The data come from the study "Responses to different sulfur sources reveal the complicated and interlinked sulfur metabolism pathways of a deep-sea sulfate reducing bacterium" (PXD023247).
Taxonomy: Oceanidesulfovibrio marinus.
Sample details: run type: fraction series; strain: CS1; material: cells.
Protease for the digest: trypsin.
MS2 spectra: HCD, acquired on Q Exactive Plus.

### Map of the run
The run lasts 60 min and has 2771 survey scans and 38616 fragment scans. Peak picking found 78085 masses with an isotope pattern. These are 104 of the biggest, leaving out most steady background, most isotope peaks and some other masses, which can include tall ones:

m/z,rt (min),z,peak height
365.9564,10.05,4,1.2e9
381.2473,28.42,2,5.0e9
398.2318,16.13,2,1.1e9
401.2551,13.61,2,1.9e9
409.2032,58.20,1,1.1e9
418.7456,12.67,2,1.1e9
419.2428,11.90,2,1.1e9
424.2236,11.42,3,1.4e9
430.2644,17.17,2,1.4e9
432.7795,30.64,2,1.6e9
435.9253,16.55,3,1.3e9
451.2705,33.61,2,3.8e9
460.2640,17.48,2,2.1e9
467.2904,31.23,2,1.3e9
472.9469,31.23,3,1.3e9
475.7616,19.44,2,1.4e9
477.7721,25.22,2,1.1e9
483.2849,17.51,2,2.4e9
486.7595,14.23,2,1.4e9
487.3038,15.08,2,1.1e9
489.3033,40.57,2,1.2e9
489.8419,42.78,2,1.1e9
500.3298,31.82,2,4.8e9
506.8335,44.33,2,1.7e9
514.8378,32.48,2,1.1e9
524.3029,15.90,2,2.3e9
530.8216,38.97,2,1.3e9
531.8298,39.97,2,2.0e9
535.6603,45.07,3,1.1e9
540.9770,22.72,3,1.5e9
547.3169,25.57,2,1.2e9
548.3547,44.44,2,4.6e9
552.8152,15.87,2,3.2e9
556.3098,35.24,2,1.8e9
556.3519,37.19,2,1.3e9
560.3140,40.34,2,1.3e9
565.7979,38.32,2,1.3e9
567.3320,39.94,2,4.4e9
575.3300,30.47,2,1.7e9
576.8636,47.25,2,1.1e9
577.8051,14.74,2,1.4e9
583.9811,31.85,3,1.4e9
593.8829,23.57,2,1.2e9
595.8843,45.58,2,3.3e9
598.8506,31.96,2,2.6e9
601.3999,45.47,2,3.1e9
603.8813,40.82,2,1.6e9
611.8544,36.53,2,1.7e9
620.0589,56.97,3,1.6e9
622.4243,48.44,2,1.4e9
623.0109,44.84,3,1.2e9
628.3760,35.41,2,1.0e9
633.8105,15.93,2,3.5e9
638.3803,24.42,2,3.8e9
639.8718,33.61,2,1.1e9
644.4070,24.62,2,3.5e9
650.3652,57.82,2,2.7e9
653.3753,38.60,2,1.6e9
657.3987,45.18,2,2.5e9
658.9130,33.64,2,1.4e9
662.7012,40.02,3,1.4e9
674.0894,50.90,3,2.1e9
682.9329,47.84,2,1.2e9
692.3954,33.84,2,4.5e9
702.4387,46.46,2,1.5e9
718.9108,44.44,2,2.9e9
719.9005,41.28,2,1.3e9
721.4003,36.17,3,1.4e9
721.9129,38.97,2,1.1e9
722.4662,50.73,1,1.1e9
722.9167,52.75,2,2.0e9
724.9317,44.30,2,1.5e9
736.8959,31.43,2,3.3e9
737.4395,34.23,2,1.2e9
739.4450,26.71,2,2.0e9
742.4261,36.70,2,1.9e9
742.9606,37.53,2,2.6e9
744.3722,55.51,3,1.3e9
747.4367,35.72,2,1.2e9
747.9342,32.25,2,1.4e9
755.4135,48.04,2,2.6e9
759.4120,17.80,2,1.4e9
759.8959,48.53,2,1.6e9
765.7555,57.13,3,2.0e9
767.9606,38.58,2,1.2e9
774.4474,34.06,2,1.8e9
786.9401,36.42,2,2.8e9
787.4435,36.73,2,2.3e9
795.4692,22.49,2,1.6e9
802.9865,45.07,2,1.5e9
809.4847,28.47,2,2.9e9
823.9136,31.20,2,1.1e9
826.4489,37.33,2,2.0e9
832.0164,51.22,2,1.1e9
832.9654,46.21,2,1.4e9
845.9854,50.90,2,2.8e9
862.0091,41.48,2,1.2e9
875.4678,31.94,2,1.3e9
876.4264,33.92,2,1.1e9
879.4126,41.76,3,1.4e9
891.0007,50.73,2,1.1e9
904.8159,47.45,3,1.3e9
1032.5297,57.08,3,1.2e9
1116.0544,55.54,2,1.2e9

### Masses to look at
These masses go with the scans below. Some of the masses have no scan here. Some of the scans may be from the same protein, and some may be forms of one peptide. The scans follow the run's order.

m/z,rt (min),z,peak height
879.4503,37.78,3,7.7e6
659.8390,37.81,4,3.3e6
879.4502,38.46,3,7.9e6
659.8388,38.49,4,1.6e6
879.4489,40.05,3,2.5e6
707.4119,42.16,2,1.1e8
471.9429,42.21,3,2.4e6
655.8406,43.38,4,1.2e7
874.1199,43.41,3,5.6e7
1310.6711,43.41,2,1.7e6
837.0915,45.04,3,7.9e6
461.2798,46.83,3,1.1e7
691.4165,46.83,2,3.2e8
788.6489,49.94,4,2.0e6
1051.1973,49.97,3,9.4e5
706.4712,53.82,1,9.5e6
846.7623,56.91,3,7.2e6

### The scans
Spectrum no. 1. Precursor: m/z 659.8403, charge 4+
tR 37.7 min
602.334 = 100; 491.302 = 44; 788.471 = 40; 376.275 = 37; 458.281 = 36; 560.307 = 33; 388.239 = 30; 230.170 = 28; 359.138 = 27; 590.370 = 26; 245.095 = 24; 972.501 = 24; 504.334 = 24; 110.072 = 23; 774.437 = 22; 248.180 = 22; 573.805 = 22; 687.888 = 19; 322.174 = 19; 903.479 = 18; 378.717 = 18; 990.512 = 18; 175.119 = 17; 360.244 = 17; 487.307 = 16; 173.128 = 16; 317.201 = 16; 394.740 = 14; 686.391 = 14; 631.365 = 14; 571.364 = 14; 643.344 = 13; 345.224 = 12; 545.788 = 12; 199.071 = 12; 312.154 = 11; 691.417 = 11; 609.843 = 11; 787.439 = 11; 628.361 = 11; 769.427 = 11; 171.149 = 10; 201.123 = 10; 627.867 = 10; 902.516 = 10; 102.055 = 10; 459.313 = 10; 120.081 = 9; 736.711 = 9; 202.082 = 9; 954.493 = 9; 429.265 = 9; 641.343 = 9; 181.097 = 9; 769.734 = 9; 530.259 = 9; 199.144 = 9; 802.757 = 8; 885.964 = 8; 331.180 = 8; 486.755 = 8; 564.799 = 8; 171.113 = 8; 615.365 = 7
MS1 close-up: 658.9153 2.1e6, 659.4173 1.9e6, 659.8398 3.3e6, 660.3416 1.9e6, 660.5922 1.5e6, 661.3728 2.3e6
Sequences that fit:
  (+229.16)-AQMTLESINSADPM(+15.99)NPTVDK(+229.16) (confident, 98%)
Fragment matches: y(1) at 376.275, y(2) at 491.302, y(3) at 590.370, y(4) at 691.417, y(5) at 788.471, y(5)(2+) at 394.740, y(6) at 902.516, y(8)(2+) at 573.805, b(2) at 429.265, b(3) at 560.307, b(5) at 774.437, b(6) at 903.479, b(7) at 990.512, y(8)-18(2+) at 564.799, b(4)-18 at 643.344, b(7)-18 at 972.501, int PM(+15.99)N at 359.138, imm E at 102.055, whole tag at 230.170

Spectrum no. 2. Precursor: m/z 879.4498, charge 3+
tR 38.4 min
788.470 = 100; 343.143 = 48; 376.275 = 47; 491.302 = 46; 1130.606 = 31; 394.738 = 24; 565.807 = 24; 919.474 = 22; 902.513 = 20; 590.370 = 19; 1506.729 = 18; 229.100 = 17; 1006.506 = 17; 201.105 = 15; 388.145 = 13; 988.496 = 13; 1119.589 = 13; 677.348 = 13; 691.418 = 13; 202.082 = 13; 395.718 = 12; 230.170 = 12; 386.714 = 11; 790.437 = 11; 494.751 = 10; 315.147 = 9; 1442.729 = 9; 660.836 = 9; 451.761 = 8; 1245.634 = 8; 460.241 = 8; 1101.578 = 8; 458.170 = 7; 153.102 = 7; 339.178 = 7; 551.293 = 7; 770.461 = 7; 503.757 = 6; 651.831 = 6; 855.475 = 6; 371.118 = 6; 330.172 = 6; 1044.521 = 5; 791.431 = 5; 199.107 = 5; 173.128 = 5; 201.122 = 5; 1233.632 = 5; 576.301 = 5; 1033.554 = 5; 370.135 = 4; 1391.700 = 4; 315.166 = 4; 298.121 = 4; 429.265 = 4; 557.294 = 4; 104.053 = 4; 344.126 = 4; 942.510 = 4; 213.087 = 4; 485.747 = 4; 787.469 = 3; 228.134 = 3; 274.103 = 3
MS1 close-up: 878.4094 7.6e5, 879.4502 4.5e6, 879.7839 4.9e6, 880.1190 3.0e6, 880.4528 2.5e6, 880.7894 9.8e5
The same neutral mass as scan 1, at another charge. A modification may sit on another residue here, which would move the fragments between the two sites. Recurring here: that scan's b(2), y(1), y(2), y(3), y(4), y(5), y(5)(2+) and y(6).
Sequences that fit:
  (+229.16)-AQM(+15.99)TLESINSADPMNPTVDK(+229.16) (confident, 99%)
Fragment matches: y(1) at 376.275, y(2) at 491.302, y(3) at 590.370, y(4) at 691.418, y(5) at 788.470, y(5)(2+) at 394.738, y(6) at 902.513, y(6)(2+) at 451.761, y(7) at 1033.554, y(8) at 1130.606, y(8)(2+) at 565.807, y(9) at 1245.634, b(2) at 429.265, b(3) at 576.301, b(4) at 677.348, b(5) at 790.437, b(6) at 919.474, b(7) at 1006.506, b(8) at 1119.589, b(9) at 1233.632, b(11) at 1391.700, b(12) at 1506.729, y(5)-18 at 770.461, y(8)-17(2+) at 557.294, b(6)-64 at 855.475, b(7)-64 at 942.510, b(7)-18 at 988.496, b(8)-18 at 1101.578, b(12)-64 at 1442.729, int SI-28 at 173.128, int PT at 199.107, int PM-28 at 201.105, int SI at 201.122, int NS at 202.082, int DP at 213.087, int IN at 228.134, int PM at 229.100, int SAD at 274.103, int SIN at 315.166, int PMN at 343.143, int DPM at 344.126, int NSAD at 388.145, int DPMN at 458.170, imm M at 104.053, whole tag at 230.170

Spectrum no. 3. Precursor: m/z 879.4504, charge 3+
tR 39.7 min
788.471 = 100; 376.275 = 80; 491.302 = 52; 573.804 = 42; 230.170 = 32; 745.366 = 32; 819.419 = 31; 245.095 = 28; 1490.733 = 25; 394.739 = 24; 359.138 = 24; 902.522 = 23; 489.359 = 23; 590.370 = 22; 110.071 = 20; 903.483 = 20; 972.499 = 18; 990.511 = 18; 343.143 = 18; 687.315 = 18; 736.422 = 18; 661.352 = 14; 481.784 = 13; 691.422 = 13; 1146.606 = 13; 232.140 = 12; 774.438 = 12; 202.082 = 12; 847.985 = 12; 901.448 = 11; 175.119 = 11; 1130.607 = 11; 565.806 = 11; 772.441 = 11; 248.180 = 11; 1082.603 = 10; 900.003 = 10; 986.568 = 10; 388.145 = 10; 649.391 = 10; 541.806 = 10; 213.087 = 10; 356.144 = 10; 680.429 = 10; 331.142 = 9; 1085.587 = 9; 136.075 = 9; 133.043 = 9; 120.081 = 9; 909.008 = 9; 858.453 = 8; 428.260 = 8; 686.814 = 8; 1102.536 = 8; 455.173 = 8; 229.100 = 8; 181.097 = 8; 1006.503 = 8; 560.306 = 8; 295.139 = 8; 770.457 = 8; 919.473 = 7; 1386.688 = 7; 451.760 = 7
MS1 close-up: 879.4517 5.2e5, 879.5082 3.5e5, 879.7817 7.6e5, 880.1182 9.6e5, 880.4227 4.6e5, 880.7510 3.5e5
Same precursor as scan 2. A modification may sit on another residue here, which would move the fragments between the two sites. Shared peaks include that scan's y(1), y(2), y(3), y(4), y(5), y(5)(2+), y(6) and y(6)(2+).
Sequences that fit:
  (+229.16)-AQMTLESINSADPM(+15.99)NPTVDK(+229.16) (confident, 98%)
Fragment matches: y(1) at 376.275, y(2) at 491.302, y(3) at 590.370, y(4) at 691.422, y(5) at 788.471, y(5)(2+) at 394.739, y(6) at 902.522, y(6)(2+) at 451.760, y(8) at 1146.606, y(8)(2+) at 573.804, b(3) at 560.306, b(4) at 661.352, b(5) at 774.438, b(6) at 903.483, b(7) at 990.511, b(12) at 1490.733, y(5)-18 at 770.457, y(8)-64 at 1082.603, y(8)-64(2+) at 541.806, b(7)-18 at 972.499, b(8)-18 at 1085.587, int NS at 202.082, int DP at 213.087, int PM(+15.99) at 245.095, int PM(+15.99)N at 359.138, int NSAD at 388.145, whole tag at 230.170

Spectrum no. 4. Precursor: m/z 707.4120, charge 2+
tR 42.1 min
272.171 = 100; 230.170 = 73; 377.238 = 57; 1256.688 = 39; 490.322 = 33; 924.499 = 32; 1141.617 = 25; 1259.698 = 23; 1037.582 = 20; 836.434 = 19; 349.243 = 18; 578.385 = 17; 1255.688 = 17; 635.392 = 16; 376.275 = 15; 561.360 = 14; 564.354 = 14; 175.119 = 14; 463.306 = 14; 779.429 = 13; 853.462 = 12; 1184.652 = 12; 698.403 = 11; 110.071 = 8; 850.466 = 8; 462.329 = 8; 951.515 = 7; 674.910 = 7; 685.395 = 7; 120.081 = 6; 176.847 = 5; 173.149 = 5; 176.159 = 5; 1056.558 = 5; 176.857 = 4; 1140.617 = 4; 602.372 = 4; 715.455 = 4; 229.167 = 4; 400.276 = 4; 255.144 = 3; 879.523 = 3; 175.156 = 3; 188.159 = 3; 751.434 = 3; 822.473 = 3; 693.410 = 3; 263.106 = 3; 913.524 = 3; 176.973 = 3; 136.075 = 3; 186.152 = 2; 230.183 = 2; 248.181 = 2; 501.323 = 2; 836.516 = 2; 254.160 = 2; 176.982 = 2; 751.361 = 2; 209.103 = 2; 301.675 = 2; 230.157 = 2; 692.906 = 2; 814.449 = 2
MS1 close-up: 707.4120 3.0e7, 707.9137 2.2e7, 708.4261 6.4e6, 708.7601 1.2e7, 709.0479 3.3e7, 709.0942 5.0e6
Sequences that fit:
  (+229.16)-FIAW(+31.99)ATSK(+229.16) (probable, 90%)
Fragment matches: y(1) at 376.275, y(2) at 463.306, y(3) at 564.354, y(4) at 635.392, y(5) at 853.462, y(6) at 924.499, y(7) at 1037.582, b(1) at 377.238, b(2) at 490.322, b(3) at 561.360, b(4) at 779.429, b(5) at 850.466, b(6) at 951.515, y(5)-17 at 836.434, a(1) at 349.243, a(2) at 462.329, a(4) at 751.434, a(5) at 822.473, parent-18(2+) at 698.403, imm F at 120.081, whole tag at 230.170

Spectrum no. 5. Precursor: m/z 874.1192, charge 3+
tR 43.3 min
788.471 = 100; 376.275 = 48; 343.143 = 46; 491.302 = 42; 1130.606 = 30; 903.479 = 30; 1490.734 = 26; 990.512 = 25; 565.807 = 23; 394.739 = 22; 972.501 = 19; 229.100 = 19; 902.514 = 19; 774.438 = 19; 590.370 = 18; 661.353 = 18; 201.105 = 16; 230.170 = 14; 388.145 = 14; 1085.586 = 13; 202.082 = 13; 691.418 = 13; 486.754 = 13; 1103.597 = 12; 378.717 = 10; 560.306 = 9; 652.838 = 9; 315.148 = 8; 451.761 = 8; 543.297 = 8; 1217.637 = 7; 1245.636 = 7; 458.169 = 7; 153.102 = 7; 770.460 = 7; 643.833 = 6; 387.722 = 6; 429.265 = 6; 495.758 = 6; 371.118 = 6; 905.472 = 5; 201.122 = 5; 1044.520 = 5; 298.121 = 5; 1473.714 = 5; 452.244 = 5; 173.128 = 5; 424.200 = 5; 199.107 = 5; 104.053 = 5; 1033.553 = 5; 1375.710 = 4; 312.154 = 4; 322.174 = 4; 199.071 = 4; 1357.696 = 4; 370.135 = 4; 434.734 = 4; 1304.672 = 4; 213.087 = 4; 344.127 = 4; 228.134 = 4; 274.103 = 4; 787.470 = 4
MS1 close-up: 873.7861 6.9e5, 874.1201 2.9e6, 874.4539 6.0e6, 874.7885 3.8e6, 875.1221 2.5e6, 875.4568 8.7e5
Compared with scan 2, this peptide measures about 15.99 Da lighter. Recurring here: scan 2's y(5), y(5)(2+), y(6), y(6)(2+), y(7), y(8), y(8)(2+) and y(9). Shifted by that mass: that scan's b(3) to 560.306, b(4) to 661.353, b(5) to 774.438, b(6) to 903.479, b(7) to 990.512.
Sequences that fit:
  (+229.16)-AQMTLESINSADPMNPTVDK(+229.16) (confident, 99%)
Fragment matches: y(1) at 376.275, y(2) at 491.302, y(3) at 590.370, y(4) at 691.418, y(5) at 788.471, y(5)(2+) at 394.739, y(6) at 902.514, y(6)(2+) at 451.761, y(7) at 1033.553, y(8) at 1130.606, y(8)(2+) at 565.807, y(9) at 1245.636, b(2) at 429.265, b(3) at 560.306, b(4) at 661.353, b(5) at 774.438, b(6) at 903.479, b(7) at 990.512, b(8) at 1103.597, b(9) at 1217.637, b(10) at 1304.672, b(11) at 1375.710, b(12) at 1490.734, y(5)-18 at 770.460, b(7)-18 at 972.501, b(8)-18 at 1085.586, b(11)-18 at 1357.696, b(12)-17 at 1473.714, int SI-28 at 173.128, int PT at 199.107, int PM-28 at 201.105, int SI at 201.122, int NS at 202.082, int DP at 213.087, int IN at 228.134, int PM at 229.100, int SAD at 274.103, int PMN at 343.143, int DPM at 344.127, int NSAD at 388.145, int DPMN at 458.169, imm M at 104.053, whole tag at 230.170

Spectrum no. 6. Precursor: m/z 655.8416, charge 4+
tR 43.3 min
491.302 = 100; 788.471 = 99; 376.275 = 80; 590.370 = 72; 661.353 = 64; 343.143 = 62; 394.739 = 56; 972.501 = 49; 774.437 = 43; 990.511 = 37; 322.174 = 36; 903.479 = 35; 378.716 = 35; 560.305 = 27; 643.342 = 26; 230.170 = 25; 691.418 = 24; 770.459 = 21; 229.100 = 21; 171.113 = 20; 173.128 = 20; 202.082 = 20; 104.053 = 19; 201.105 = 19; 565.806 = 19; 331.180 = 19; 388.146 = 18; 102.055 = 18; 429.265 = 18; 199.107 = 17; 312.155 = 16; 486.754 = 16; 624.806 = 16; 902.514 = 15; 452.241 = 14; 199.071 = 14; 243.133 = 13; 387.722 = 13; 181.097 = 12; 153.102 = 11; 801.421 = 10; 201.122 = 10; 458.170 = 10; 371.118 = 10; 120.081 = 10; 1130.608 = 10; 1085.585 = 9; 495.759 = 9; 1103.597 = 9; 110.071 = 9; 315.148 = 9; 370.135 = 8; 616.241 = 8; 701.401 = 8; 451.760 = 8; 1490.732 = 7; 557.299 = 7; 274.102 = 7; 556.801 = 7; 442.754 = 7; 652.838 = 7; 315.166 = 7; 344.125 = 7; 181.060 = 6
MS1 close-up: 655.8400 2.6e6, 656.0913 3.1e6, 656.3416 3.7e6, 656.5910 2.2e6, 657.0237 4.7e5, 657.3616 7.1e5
Same neutral mass as scan 5, in a different charge state and at about the same time. The peaks in common include that scan's y(3), y(4), y(5), y(5)(2+), y(6), y(6)(2+), y(8) and y(8)(2+).
Sequences that fit:
  (+229.16)-AQMTLESINSADPMNPTVDK(+229.16) (confident, 99%)
Fragment matches: y(1) at 376.275, y(2) at 491.302, y(3) at 590.370, y(4) at 691.418, y(5) at 788.471, y(5)(2+) at 394.739, y(6) at 902.514, y(6)(2+) at 451.760, y(8) at 1130.608, y(8)(2+) at 565.806, b(2) at 429.265, b(3) at 560.305, b(4) at 661.353, b(5) at 774.437, b(6) at 903.479, b(7) at 990.511, b(8) at 1103.597, b(12) at 1490.732, y(5)-18 at 770.459, y(6)-18(2+) at 442.754, y(8)-18(2+) at 556.801, b(4)-18 at 643.342, b(7)-18 at 972.501, b(8)-18 at 1085.585, int PT-28 at 171.113, int SI-28 at 173.128, int PT-18 at 181.097, int PT at 199.107, int PM-28 at 201.105, int SI at 201.122, int NS at 202.082, int PM at 229.100, int LE at 243.133, int SAD at 274.102, int SIN at 315.166, int PMN at 343.143, int DPM at 344.125, int NSAD at 388.146, int DPMN at 458.170, imm E at 102.055, imm M at 104.053, whole tag at 230.170, y(8)-18(2+) iso1 at 557.299

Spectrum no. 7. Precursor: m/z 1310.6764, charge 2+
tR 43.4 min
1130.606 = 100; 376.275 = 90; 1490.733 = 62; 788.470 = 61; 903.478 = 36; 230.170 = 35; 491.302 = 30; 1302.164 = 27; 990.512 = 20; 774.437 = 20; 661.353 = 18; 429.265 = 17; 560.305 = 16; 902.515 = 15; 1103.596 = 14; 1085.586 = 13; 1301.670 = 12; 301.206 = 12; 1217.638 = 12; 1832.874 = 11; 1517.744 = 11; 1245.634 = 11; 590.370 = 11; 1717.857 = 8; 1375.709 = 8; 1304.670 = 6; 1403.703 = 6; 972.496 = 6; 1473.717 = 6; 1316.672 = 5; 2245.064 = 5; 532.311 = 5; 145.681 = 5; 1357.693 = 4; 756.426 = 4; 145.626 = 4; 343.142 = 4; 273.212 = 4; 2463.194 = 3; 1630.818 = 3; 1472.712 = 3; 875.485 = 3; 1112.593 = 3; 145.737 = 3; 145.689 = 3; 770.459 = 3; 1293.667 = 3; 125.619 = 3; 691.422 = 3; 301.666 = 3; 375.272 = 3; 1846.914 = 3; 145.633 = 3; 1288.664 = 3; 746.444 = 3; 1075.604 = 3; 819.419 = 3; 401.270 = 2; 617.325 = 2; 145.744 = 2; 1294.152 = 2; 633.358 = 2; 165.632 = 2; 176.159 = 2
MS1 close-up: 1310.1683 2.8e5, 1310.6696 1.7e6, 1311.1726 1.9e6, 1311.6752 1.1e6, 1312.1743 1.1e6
The same neutral mass as scan 6, in a different charge state and at about the same time. Shared peaks include scan 6's b(12), y(1), y(2), y(3), y(4), y(5), y(6) and y(8).
Sequences that fit:
  (+229.16)-AQMTLESINSADPMNPTVDK(+229.16) (confident, 99%)
Fragment matches: y(1) at 376.275, y(2) at 491.302, y(3) at 590.370, y(4) at 691.422, y(5) at 788.470, y(6) at 902.515, y(8) at 1130.606, y(9) at 1245.634, y(10) at 1316.672, y(11) at 1403.703, y(12) at 1517.744, y(13) at 1630.818, y(14) at 1717.857, y(15) at 1846.914, b(1) at 301.206, b(2) at 429.265, b(3) at 560.305, b(4) at 661.353, b(5) at 774.437, b(6) at 903.478, b(7) at 990.512, b(8) at 1103.596, b(9) at 1217.638, b(10) at 1304.670, b(11) at 1375.709, b(12) at 1490.733, b(15) at 1832.874, b(19) at 2245.064, y(5)-18 at 770.459, y(8)-18 at 1112.593, b(5)-18 at 756.426, b(7)-18 at 972.496, b(8)-18 at 1085.586, b(11)-18 at 1357.693, b(12)-18 at 1472.712, b(12)-17 at 1473.717, a(1) at 273.212, a(2) at 401.270, a(3) at 532.311, a(4) at 633.358, a(5) at 746.444, a(6) at 875.485, a(8) at 1075.604, parent-18(2+) at 1301.670, parent-17(2+) at 1302.164, int PMN at 343.142, whole tag at 230.170

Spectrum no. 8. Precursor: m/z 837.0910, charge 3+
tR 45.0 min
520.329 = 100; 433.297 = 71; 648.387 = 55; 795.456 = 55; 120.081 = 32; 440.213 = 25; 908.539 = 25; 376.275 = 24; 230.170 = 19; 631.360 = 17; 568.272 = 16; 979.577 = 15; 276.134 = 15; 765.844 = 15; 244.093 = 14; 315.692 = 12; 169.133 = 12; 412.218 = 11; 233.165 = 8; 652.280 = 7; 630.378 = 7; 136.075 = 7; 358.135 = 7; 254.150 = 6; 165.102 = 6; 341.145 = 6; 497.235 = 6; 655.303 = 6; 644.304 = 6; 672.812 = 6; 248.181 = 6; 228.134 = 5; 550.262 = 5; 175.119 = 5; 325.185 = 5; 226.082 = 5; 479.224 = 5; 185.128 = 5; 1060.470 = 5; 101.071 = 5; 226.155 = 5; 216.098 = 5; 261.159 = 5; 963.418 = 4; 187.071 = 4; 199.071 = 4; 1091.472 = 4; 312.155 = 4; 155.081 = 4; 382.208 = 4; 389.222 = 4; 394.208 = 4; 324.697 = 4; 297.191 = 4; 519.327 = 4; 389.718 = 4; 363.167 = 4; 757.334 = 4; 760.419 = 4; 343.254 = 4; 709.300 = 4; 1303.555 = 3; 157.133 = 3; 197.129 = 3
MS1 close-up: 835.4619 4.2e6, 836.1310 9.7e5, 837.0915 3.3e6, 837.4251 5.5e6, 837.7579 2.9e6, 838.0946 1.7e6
Sequences that fit:
  DAGPVGASSNGFNENLALFQSGK(+229.16) (confident, 99%)
Fragment matches: y(1) at 376.275, y(2) at 433.297, y(3) at 520.329, y(4) at 648.387, y(4)(2+) at 324.697, y(5) at 795.456, y(6) at 908.539, y(7) at 979.577, b(2) at 187.071, b(3) at 244.093, b(4) at 341.145, b(5) at 440.213, b(6) at 497.235, b(7) at 568.272, b(8) at 655.303, b(12) at 1060.470, b(14) at 1303.555, y(4)-18 at 630.378, y(4)-17 at 631.360, y(4)-18(2+) at 315.692, y(5)-18(2+) at 389.222, y(5)-17(2+) at 389.718, b(3)-18 at 226.082, b(6)-18 at 479.224, b(7)-18 at 550.262, a(3) at 216.098, a(5) at 412.218, int GP at 155.081, int LA-28 at 157.133, int PV-28 at 169.133, int LA at 185.128, int PV at 197.129, int NL at 228.134, int LF-28 at 233.165, int GPV at 254.150, int LF at 261.159, int FQ at 276.134, int AGPV at 325.185, int NEN at 358.135, int FQS at 363.167, imm Q at 101.071, imm F at 120.081, whole tag at 230.170

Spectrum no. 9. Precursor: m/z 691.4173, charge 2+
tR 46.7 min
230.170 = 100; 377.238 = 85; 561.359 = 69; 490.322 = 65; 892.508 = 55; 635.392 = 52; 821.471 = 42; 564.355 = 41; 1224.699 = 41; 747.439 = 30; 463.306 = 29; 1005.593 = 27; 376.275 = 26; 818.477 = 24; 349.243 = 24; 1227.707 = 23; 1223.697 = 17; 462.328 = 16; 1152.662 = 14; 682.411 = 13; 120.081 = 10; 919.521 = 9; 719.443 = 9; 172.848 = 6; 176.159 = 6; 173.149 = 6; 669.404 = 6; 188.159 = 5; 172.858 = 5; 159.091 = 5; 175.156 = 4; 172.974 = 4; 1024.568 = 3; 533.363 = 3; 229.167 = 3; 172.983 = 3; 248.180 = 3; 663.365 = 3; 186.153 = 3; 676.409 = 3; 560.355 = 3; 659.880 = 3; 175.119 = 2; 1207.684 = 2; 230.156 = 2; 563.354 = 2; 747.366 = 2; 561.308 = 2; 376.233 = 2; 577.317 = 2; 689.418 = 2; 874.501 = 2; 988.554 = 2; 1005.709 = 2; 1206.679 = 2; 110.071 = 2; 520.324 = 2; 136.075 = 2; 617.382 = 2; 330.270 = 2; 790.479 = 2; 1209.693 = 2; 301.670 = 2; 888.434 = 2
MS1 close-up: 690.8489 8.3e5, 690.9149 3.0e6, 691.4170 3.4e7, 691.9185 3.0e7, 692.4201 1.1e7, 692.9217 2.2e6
Against scan 4, the neutral mass is about 31.99 Da lighter. Recurring here: scan 4's b(1), b(2), b(3), y(1), y(2), y(3) and y(4). Moved by the same mass: scan 4's b(4) to 747.439, b(5) to 818.477, b(6) to 919.521, y(5) to 821.471, y(6) to 892.508.
Sequences that fit:
  (+229.16)-FIAWATSK(+229.16) (confident, 99%)
Fragment matches: y(1) at 376.275, y(2) at 463.306, y(3) at 564.355, y(4) at 635.392, y(5) at 821.471, y(6) at 892.508, y(7) at 1005.593, b(1) at 377.238, b(2) at 490.322, b(3) at 561.359, b(4) at 747.439, b(5) at 818.477, b(6) at 919.521, y(4)-18 at 617.382, y(6)-18 at 874.501, a(1) at 349.243, a(2) at 462.328, a(3) at 533.363, a(4) at 719.443, a(5) at 790.479, parent-18(2+) at 682.411, imm F at 120.081, imm W at 159.091, whole tag at 230.170

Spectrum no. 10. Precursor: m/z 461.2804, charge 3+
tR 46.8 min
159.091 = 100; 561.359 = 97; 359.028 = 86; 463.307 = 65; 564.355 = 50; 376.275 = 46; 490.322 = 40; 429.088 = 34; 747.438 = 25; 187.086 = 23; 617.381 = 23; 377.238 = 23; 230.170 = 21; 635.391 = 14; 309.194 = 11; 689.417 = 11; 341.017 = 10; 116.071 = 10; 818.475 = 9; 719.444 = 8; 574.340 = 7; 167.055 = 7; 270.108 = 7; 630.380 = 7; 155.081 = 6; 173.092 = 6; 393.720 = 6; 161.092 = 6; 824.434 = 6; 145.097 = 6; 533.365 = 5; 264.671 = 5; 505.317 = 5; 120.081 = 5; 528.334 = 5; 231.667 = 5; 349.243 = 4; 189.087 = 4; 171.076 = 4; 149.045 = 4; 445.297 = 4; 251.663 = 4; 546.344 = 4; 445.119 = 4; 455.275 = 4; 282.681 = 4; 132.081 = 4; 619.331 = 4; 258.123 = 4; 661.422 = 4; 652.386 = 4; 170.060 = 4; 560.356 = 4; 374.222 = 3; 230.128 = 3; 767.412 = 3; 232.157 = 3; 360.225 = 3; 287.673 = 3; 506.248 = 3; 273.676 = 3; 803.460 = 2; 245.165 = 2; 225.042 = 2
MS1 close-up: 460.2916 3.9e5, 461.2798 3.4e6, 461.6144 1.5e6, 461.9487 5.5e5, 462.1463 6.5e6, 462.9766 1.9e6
The same neutral mass as scan 9, in a different charge state and at about the same time. Shared peaks include that scan's b(2), b(3), b(4), b(5), y(1), y(2), y(3) and y(4).
Sequences that fit:
  (+229.16)-FIAWATSK(+229.16) (confident, 99%)
Fragment matches: y(1) at 376.275, y(2) at 463.307, y(2)(2+) at 232.157, y(3) at 564.355, y(3)(2+) at 282.681, y(4) at 635.391, b(1) at 377.238, b(2) at 490.322, b(3) at 561.359, b(4) at 747.438, b(5) at 818.475, y(2)-18 at 445.297, y(3)-18 at 546.344, y(3)-18(2+) at 273.676, y(4)-18 at 617.381, y(4)-18(2+) at 309.194, y(5)-18 at 803.460, a(1) at 349.243, a(3) at 533.365, a(4) at 719.444, parent-18(3+) at 455.275, int AT-28 at 145.097, int AT-18 at 155.081, int TS-28 at 161.092, int TS-18 at 171.076, int AT at 173.092, int TS at 189.087, int AW-28 at 230.128, int AW at 258.123, imm F at 120.081, imm W at 159.091, whole tag at 230.170

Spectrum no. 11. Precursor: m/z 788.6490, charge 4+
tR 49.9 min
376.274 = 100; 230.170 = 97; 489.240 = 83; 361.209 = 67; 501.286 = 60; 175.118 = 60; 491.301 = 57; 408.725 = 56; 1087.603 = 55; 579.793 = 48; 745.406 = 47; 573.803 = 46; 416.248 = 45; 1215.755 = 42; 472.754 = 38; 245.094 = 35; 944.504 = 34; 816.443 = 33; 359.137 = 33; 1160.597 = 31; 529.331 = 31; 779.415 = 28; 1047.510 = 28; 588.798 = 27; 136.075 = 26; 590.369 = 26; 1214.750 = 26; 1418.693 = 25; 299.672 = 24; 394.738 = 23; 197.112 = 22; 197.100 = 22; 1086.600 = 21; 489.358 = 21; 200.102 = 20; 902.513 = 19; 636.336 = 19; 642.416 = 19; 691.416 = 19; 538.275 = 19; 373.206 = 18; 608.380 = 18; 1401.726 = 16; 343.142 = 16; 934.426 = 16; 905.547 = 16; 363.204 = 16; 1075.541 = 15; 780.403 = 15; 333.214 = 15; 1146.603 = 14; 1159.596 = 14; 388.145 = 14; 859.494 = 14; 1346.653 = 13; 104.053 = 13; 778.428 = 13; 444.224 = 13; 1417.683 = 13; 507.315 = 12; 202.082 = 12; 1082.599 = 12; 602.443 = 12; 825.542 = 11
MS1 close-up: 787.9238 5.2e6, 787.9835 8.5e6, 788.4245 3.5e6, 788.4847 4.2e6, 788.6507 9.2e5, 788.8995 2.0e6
Compared with scan 1, this peptide measures about 515.23 Da heavier. The peaks in common include that scan's y(1), y(2), y(3), y(4), y(5)(2+), y(6) and y(8)(2+). Moved by the same mass: that scan's b(2) to 944.504 (b(7) here), b(3) to 1075.541 (b(8) here).
Sequences that fit:
  (+229.16)-EAAPFAQMTLESINSADPM(+15.99)NPTVDK(+229.16) (confident, 99%)
Fragment matches: y(1) at 376.274, y(2) at 491.301, y(3) at 590.369, y(4) at 691.416, y(5)(2+) at 394.738, y(6) at 902.513, y(8) at 1146.603, y(8)(2+) at 573.803, b(3) at 501.286, b(5) at 745.406, b(6) at 816.443, b(7) at 944.504, b(8) at 1075.541, y(8)-64 at 1082.599, int PM(+15.99)N at 359.137, int NSAD at 388.145, int PFAQ at 444.224, imm M at 104.053, whole tag at 230.170
Probable second peptide in the scan: (+229.16)-WILSELDNAER, 2+, precursor 787.92. Ions: y(1) at 175.118, y(4) at 489.240, b(2) at 529.331, b(3) at 642.416, b(7) at 1086.600, y(10) at 1159.596

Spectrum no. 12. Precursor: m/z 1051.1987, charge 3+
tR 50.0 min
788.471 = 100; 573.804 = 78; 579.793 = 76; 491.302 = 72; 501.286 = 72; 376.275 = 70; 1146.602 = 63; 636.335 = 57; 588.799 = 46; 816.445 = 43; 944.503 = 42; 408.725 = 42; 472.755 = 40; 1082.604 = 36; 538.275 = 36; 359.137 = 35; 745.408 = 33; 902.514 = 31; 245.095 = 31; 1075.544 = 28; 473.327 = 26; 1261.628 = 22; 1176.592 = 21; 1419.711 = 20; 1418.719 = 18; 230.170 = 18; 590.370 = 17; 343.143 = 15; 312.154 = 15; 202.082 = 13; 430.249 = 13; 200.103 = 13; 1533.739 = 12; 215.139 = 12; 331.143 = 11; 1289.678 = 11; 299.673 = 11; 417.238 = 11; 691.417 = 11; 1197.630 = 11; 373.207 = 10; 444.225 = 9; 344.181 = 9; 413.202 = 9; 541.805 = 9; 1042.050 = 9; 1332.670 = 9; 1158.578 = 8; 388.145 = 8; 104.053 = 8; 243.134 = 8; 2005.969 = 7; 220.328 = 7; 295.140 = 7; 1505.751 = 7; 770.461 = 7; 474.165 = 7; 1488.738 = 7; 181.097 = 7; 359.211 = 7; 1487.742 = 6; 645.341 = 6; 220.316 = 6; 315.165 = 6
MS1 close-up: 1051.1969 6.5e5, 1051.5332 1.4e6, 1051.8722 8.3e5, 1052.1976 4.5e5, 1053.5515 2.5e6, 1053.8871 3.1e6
The same neutral mass as scan 11, at another charge and at about the same time. Shared peaks include scan 11's b(8), y(1), y(2), y(3), y(4), y(6), y(8) and y(8)(2+).
Sequences that fit:
  (+229.16)-EAAPFAQMTLESINSADPM(+15.99)NPTVDK(+229.16) (confident, 99%)
Fragment matches: y(1) at 376.275, y(2) at 491.302, y(3) at 590.370, y(4) at 691.417, y(5) at 788.471, y(6) at 902.514, y(8) at 1146.602, y(8)(2+) at 573.804, y(9) at 1261.628, y(10) at 1332.670, y(12) at 1533.739, b(1) at 359.211, b(2) at 430.249, b(3) at 501.286, b(5) at 745.408, b(6) at 816.445, b(7) at 944.503, b(8) at 1075.544, b(9) at 1176.592, b(10) at 1289.678, b(11) at 1418.719, b(12) at 1505.751, b(17) at 2005.969, y(5)-18 at 770.461, y(8)-64 at 1082.604, y(8)-64(2+) at 541.805, y(9)-64 at 1197.630, b(9)-18 at 1158.578, b(12)-18 at 1487.742, int AQ at 200.103, int NS at 202.082, int TL at 215.139, int LE at 243.134, int PM(+15.99) at 245.095, int SIN at 315.165, int AQM at 331.143, int TLE at 344.181, int PM(+15.99)N at 359.137, int NSAD at 388.145, int PTVD at 413.202, int PFAQ at 444.225, int DPM(+15.99)N at 474.165, imm M at 104.053, whole tag at 230.170, b(11) iso1 at 1419.711, b(12)-18 iso1 at 1488.738

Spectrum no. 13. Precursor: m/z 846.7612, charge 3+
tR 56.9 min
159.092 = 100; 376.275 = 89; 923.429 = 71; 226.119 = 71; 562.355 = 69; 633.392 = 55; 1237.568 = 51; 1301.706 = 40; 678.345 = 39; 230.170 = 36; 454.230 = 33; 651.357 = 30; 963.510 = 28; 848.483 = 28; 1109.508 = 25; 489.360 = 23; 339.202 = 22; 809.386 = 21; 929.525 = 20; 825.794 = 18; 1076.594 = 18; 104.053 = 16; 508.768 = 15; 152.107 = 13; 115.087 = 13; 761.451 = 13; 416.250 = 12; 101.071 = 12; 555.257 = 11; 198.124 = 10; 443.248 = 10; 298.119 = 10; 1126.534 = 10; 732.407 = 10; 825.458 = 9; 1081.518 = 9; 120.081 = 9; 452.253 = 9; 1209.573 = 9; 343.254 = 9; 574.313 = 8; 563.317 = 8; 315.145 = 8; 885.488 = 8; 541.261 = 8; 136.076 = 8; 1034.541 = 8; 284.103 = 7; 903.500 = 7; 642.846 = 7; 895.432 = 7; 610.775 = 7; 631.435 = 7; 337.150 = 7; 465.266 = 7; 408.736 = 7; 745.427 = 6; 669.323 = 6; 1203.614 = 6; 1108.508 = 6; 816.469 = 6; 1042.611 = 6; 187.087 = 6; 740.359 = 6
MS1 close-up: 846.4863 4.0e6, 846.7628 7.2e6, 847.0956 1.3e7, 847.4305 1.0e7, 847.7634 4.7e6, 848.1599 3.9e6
Sequences that fit:
  (+229.16)-WFDMNWQPQLDSQAWK(+229.16) (confident, 99%)
Fragment matches: y(1) at 376.275, y(2) at 562.355, y(3) at 633.392, y(4) at 761.451, y(5) at 848.483, y(6) at 963.510, y(7) at 1076.594, y(9) at 1301.706, y(9)(2+) at 651.357, b(1) at 416.250, b(2) at 563.317, b(3) at 678.345, b(4) at 809.386, b(5) at 923.429, b(6) at 1109.508, b(7) at 1237.568, y(9)-17(2+) at 642.846, a(5) at 895.432, a(6) at 1081.518, a(7) at 1209.573, int QP-28 at 198.124, int QP at 226.119, int WQ at 315.145, int PQL at 339.202, int PQLD at 454.230, int PQLDS at 541.261, int PQLDSQ at 669.323, imm Q at 101.071, imm M at 104.053, imm F at 120.081, imm W at 159.092, whole tag at 230.170
Probable second peptide in the scan: (+229.16)-STDLVASMIVDALGEM(+15.99)GNIK(+229.16), 3+, precursor 846.79. Ions: y(2) at 489.360, b(5) at 745.427, b(6) at 816.469, b(7) at 903.500, b(8) at 1034.541

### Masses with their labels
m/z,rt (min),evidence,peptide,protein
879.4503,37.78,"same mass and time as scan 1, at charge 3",(+229.16)-AQMTLESINSADPM(+15.99)NPTVDK(+229.16),Sugar ABC transporter substrate-binding protein (A0ABX6NKW4)
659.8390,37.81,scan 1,(+229.16)-AQMTLESINSADPM(+15.99)NPTVDK(+229.16),Sugar ABC transporter substrate-binding protein (A0ABX6NKW4)
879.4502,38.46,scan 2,(+229.16)-AQM(+15.99)TLESINSADPMNPTVDK(+229.16),Sugar ABC transporter substrate-binding protein (A0ABX6NKW4)
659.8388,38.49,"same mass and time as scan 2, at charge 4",(+229.16)-AQM(+15.99)TLESINSADPMNPTVDK(+229.16),Sugar ABC transporter substrate-binding protein (A0ABX6NKW4)
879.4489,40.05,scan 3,(+229.16)-AQMTLESINSADPM(+15.99)NPTVDK(+229.16),Sugar ABC transporter substrate-binding protein (A0ABX6NKW4)
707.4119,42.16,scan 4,(+229.16)-FIAW(+31.99)ATSK(+229.16),Sugar ABC transporter substrate-binding protein (A0ABX6NKW4)
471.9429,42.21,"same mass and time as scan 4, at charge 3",(+229.16)-FIAW(+31.99)ATSK(+229.16),Sugar ABC transporter substrate-binding protein (A0ABX6NKW4)
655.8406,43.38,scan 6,(+229.16)-AQMTLESINSADPMNPTVDK(+229.16),Sugar ABC transporter substrate-binding protein (A0ABX6NKW4)
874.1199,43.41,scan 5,(+229.16)-AQMTLESINSADPMNPTVDK(+229.16),Sugar ABC transporter substrate-binding protein (A0ABX6NKW4)
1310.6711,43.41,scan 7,(+229.16)-AQMTLESINSADPMNPTVDK(+229.16),Sugar ABC transporter substrate-binding protein (A0ABX6NKW4)
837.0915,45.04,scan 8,DAGPVGASSNGFNENLALFQSGK(+229.16),Sugar ABC transporter substrate-binding protein (A0ABX6NKW4)
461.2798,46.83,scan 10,(+229.16)-FIAWATSK(+229.16),Sugar ABC transporter substrate-binding protein (A0ABX6NKW4)
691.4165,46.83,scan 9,(+229.16)-FIAWATSK(+229.16),Sugar ABC transporter substrate-binding protein (A0ABX6NKW4)
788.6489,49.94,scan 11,(+229.16)-EAAPFAQMTLESINSADPM(+15.99)NPTVDK(+229.16),Sugar ABC transporter substrate-binding protein (A0ABX6NKW4)
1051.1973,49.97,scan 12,(+229.16)-EAAPFAQMTLESINSADPM(+15.99)NPTVDK(+229.16),Sugar ABC transporter substrate-binding protein (A0ABX6NKW4)
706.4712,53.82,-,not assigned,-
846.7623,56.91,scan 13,(+229.16)-WFDMNWQPQLDSQAWK(+229.16),Sugar ABC transporter substrate-binding protein (A0ABX6NKW4)

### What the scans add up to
- Scans 1, 2, 3, 4, 5, 6, 7, 8, 9, 10, 11, 12 and 13: 5 peptides of Sugar ABC transporter substrate-binding protein (E8L03_11650, A0ABX6NKW4). These scans cover residues 195-210, 222-244, 307-314 and 345-369 of its 426 residues.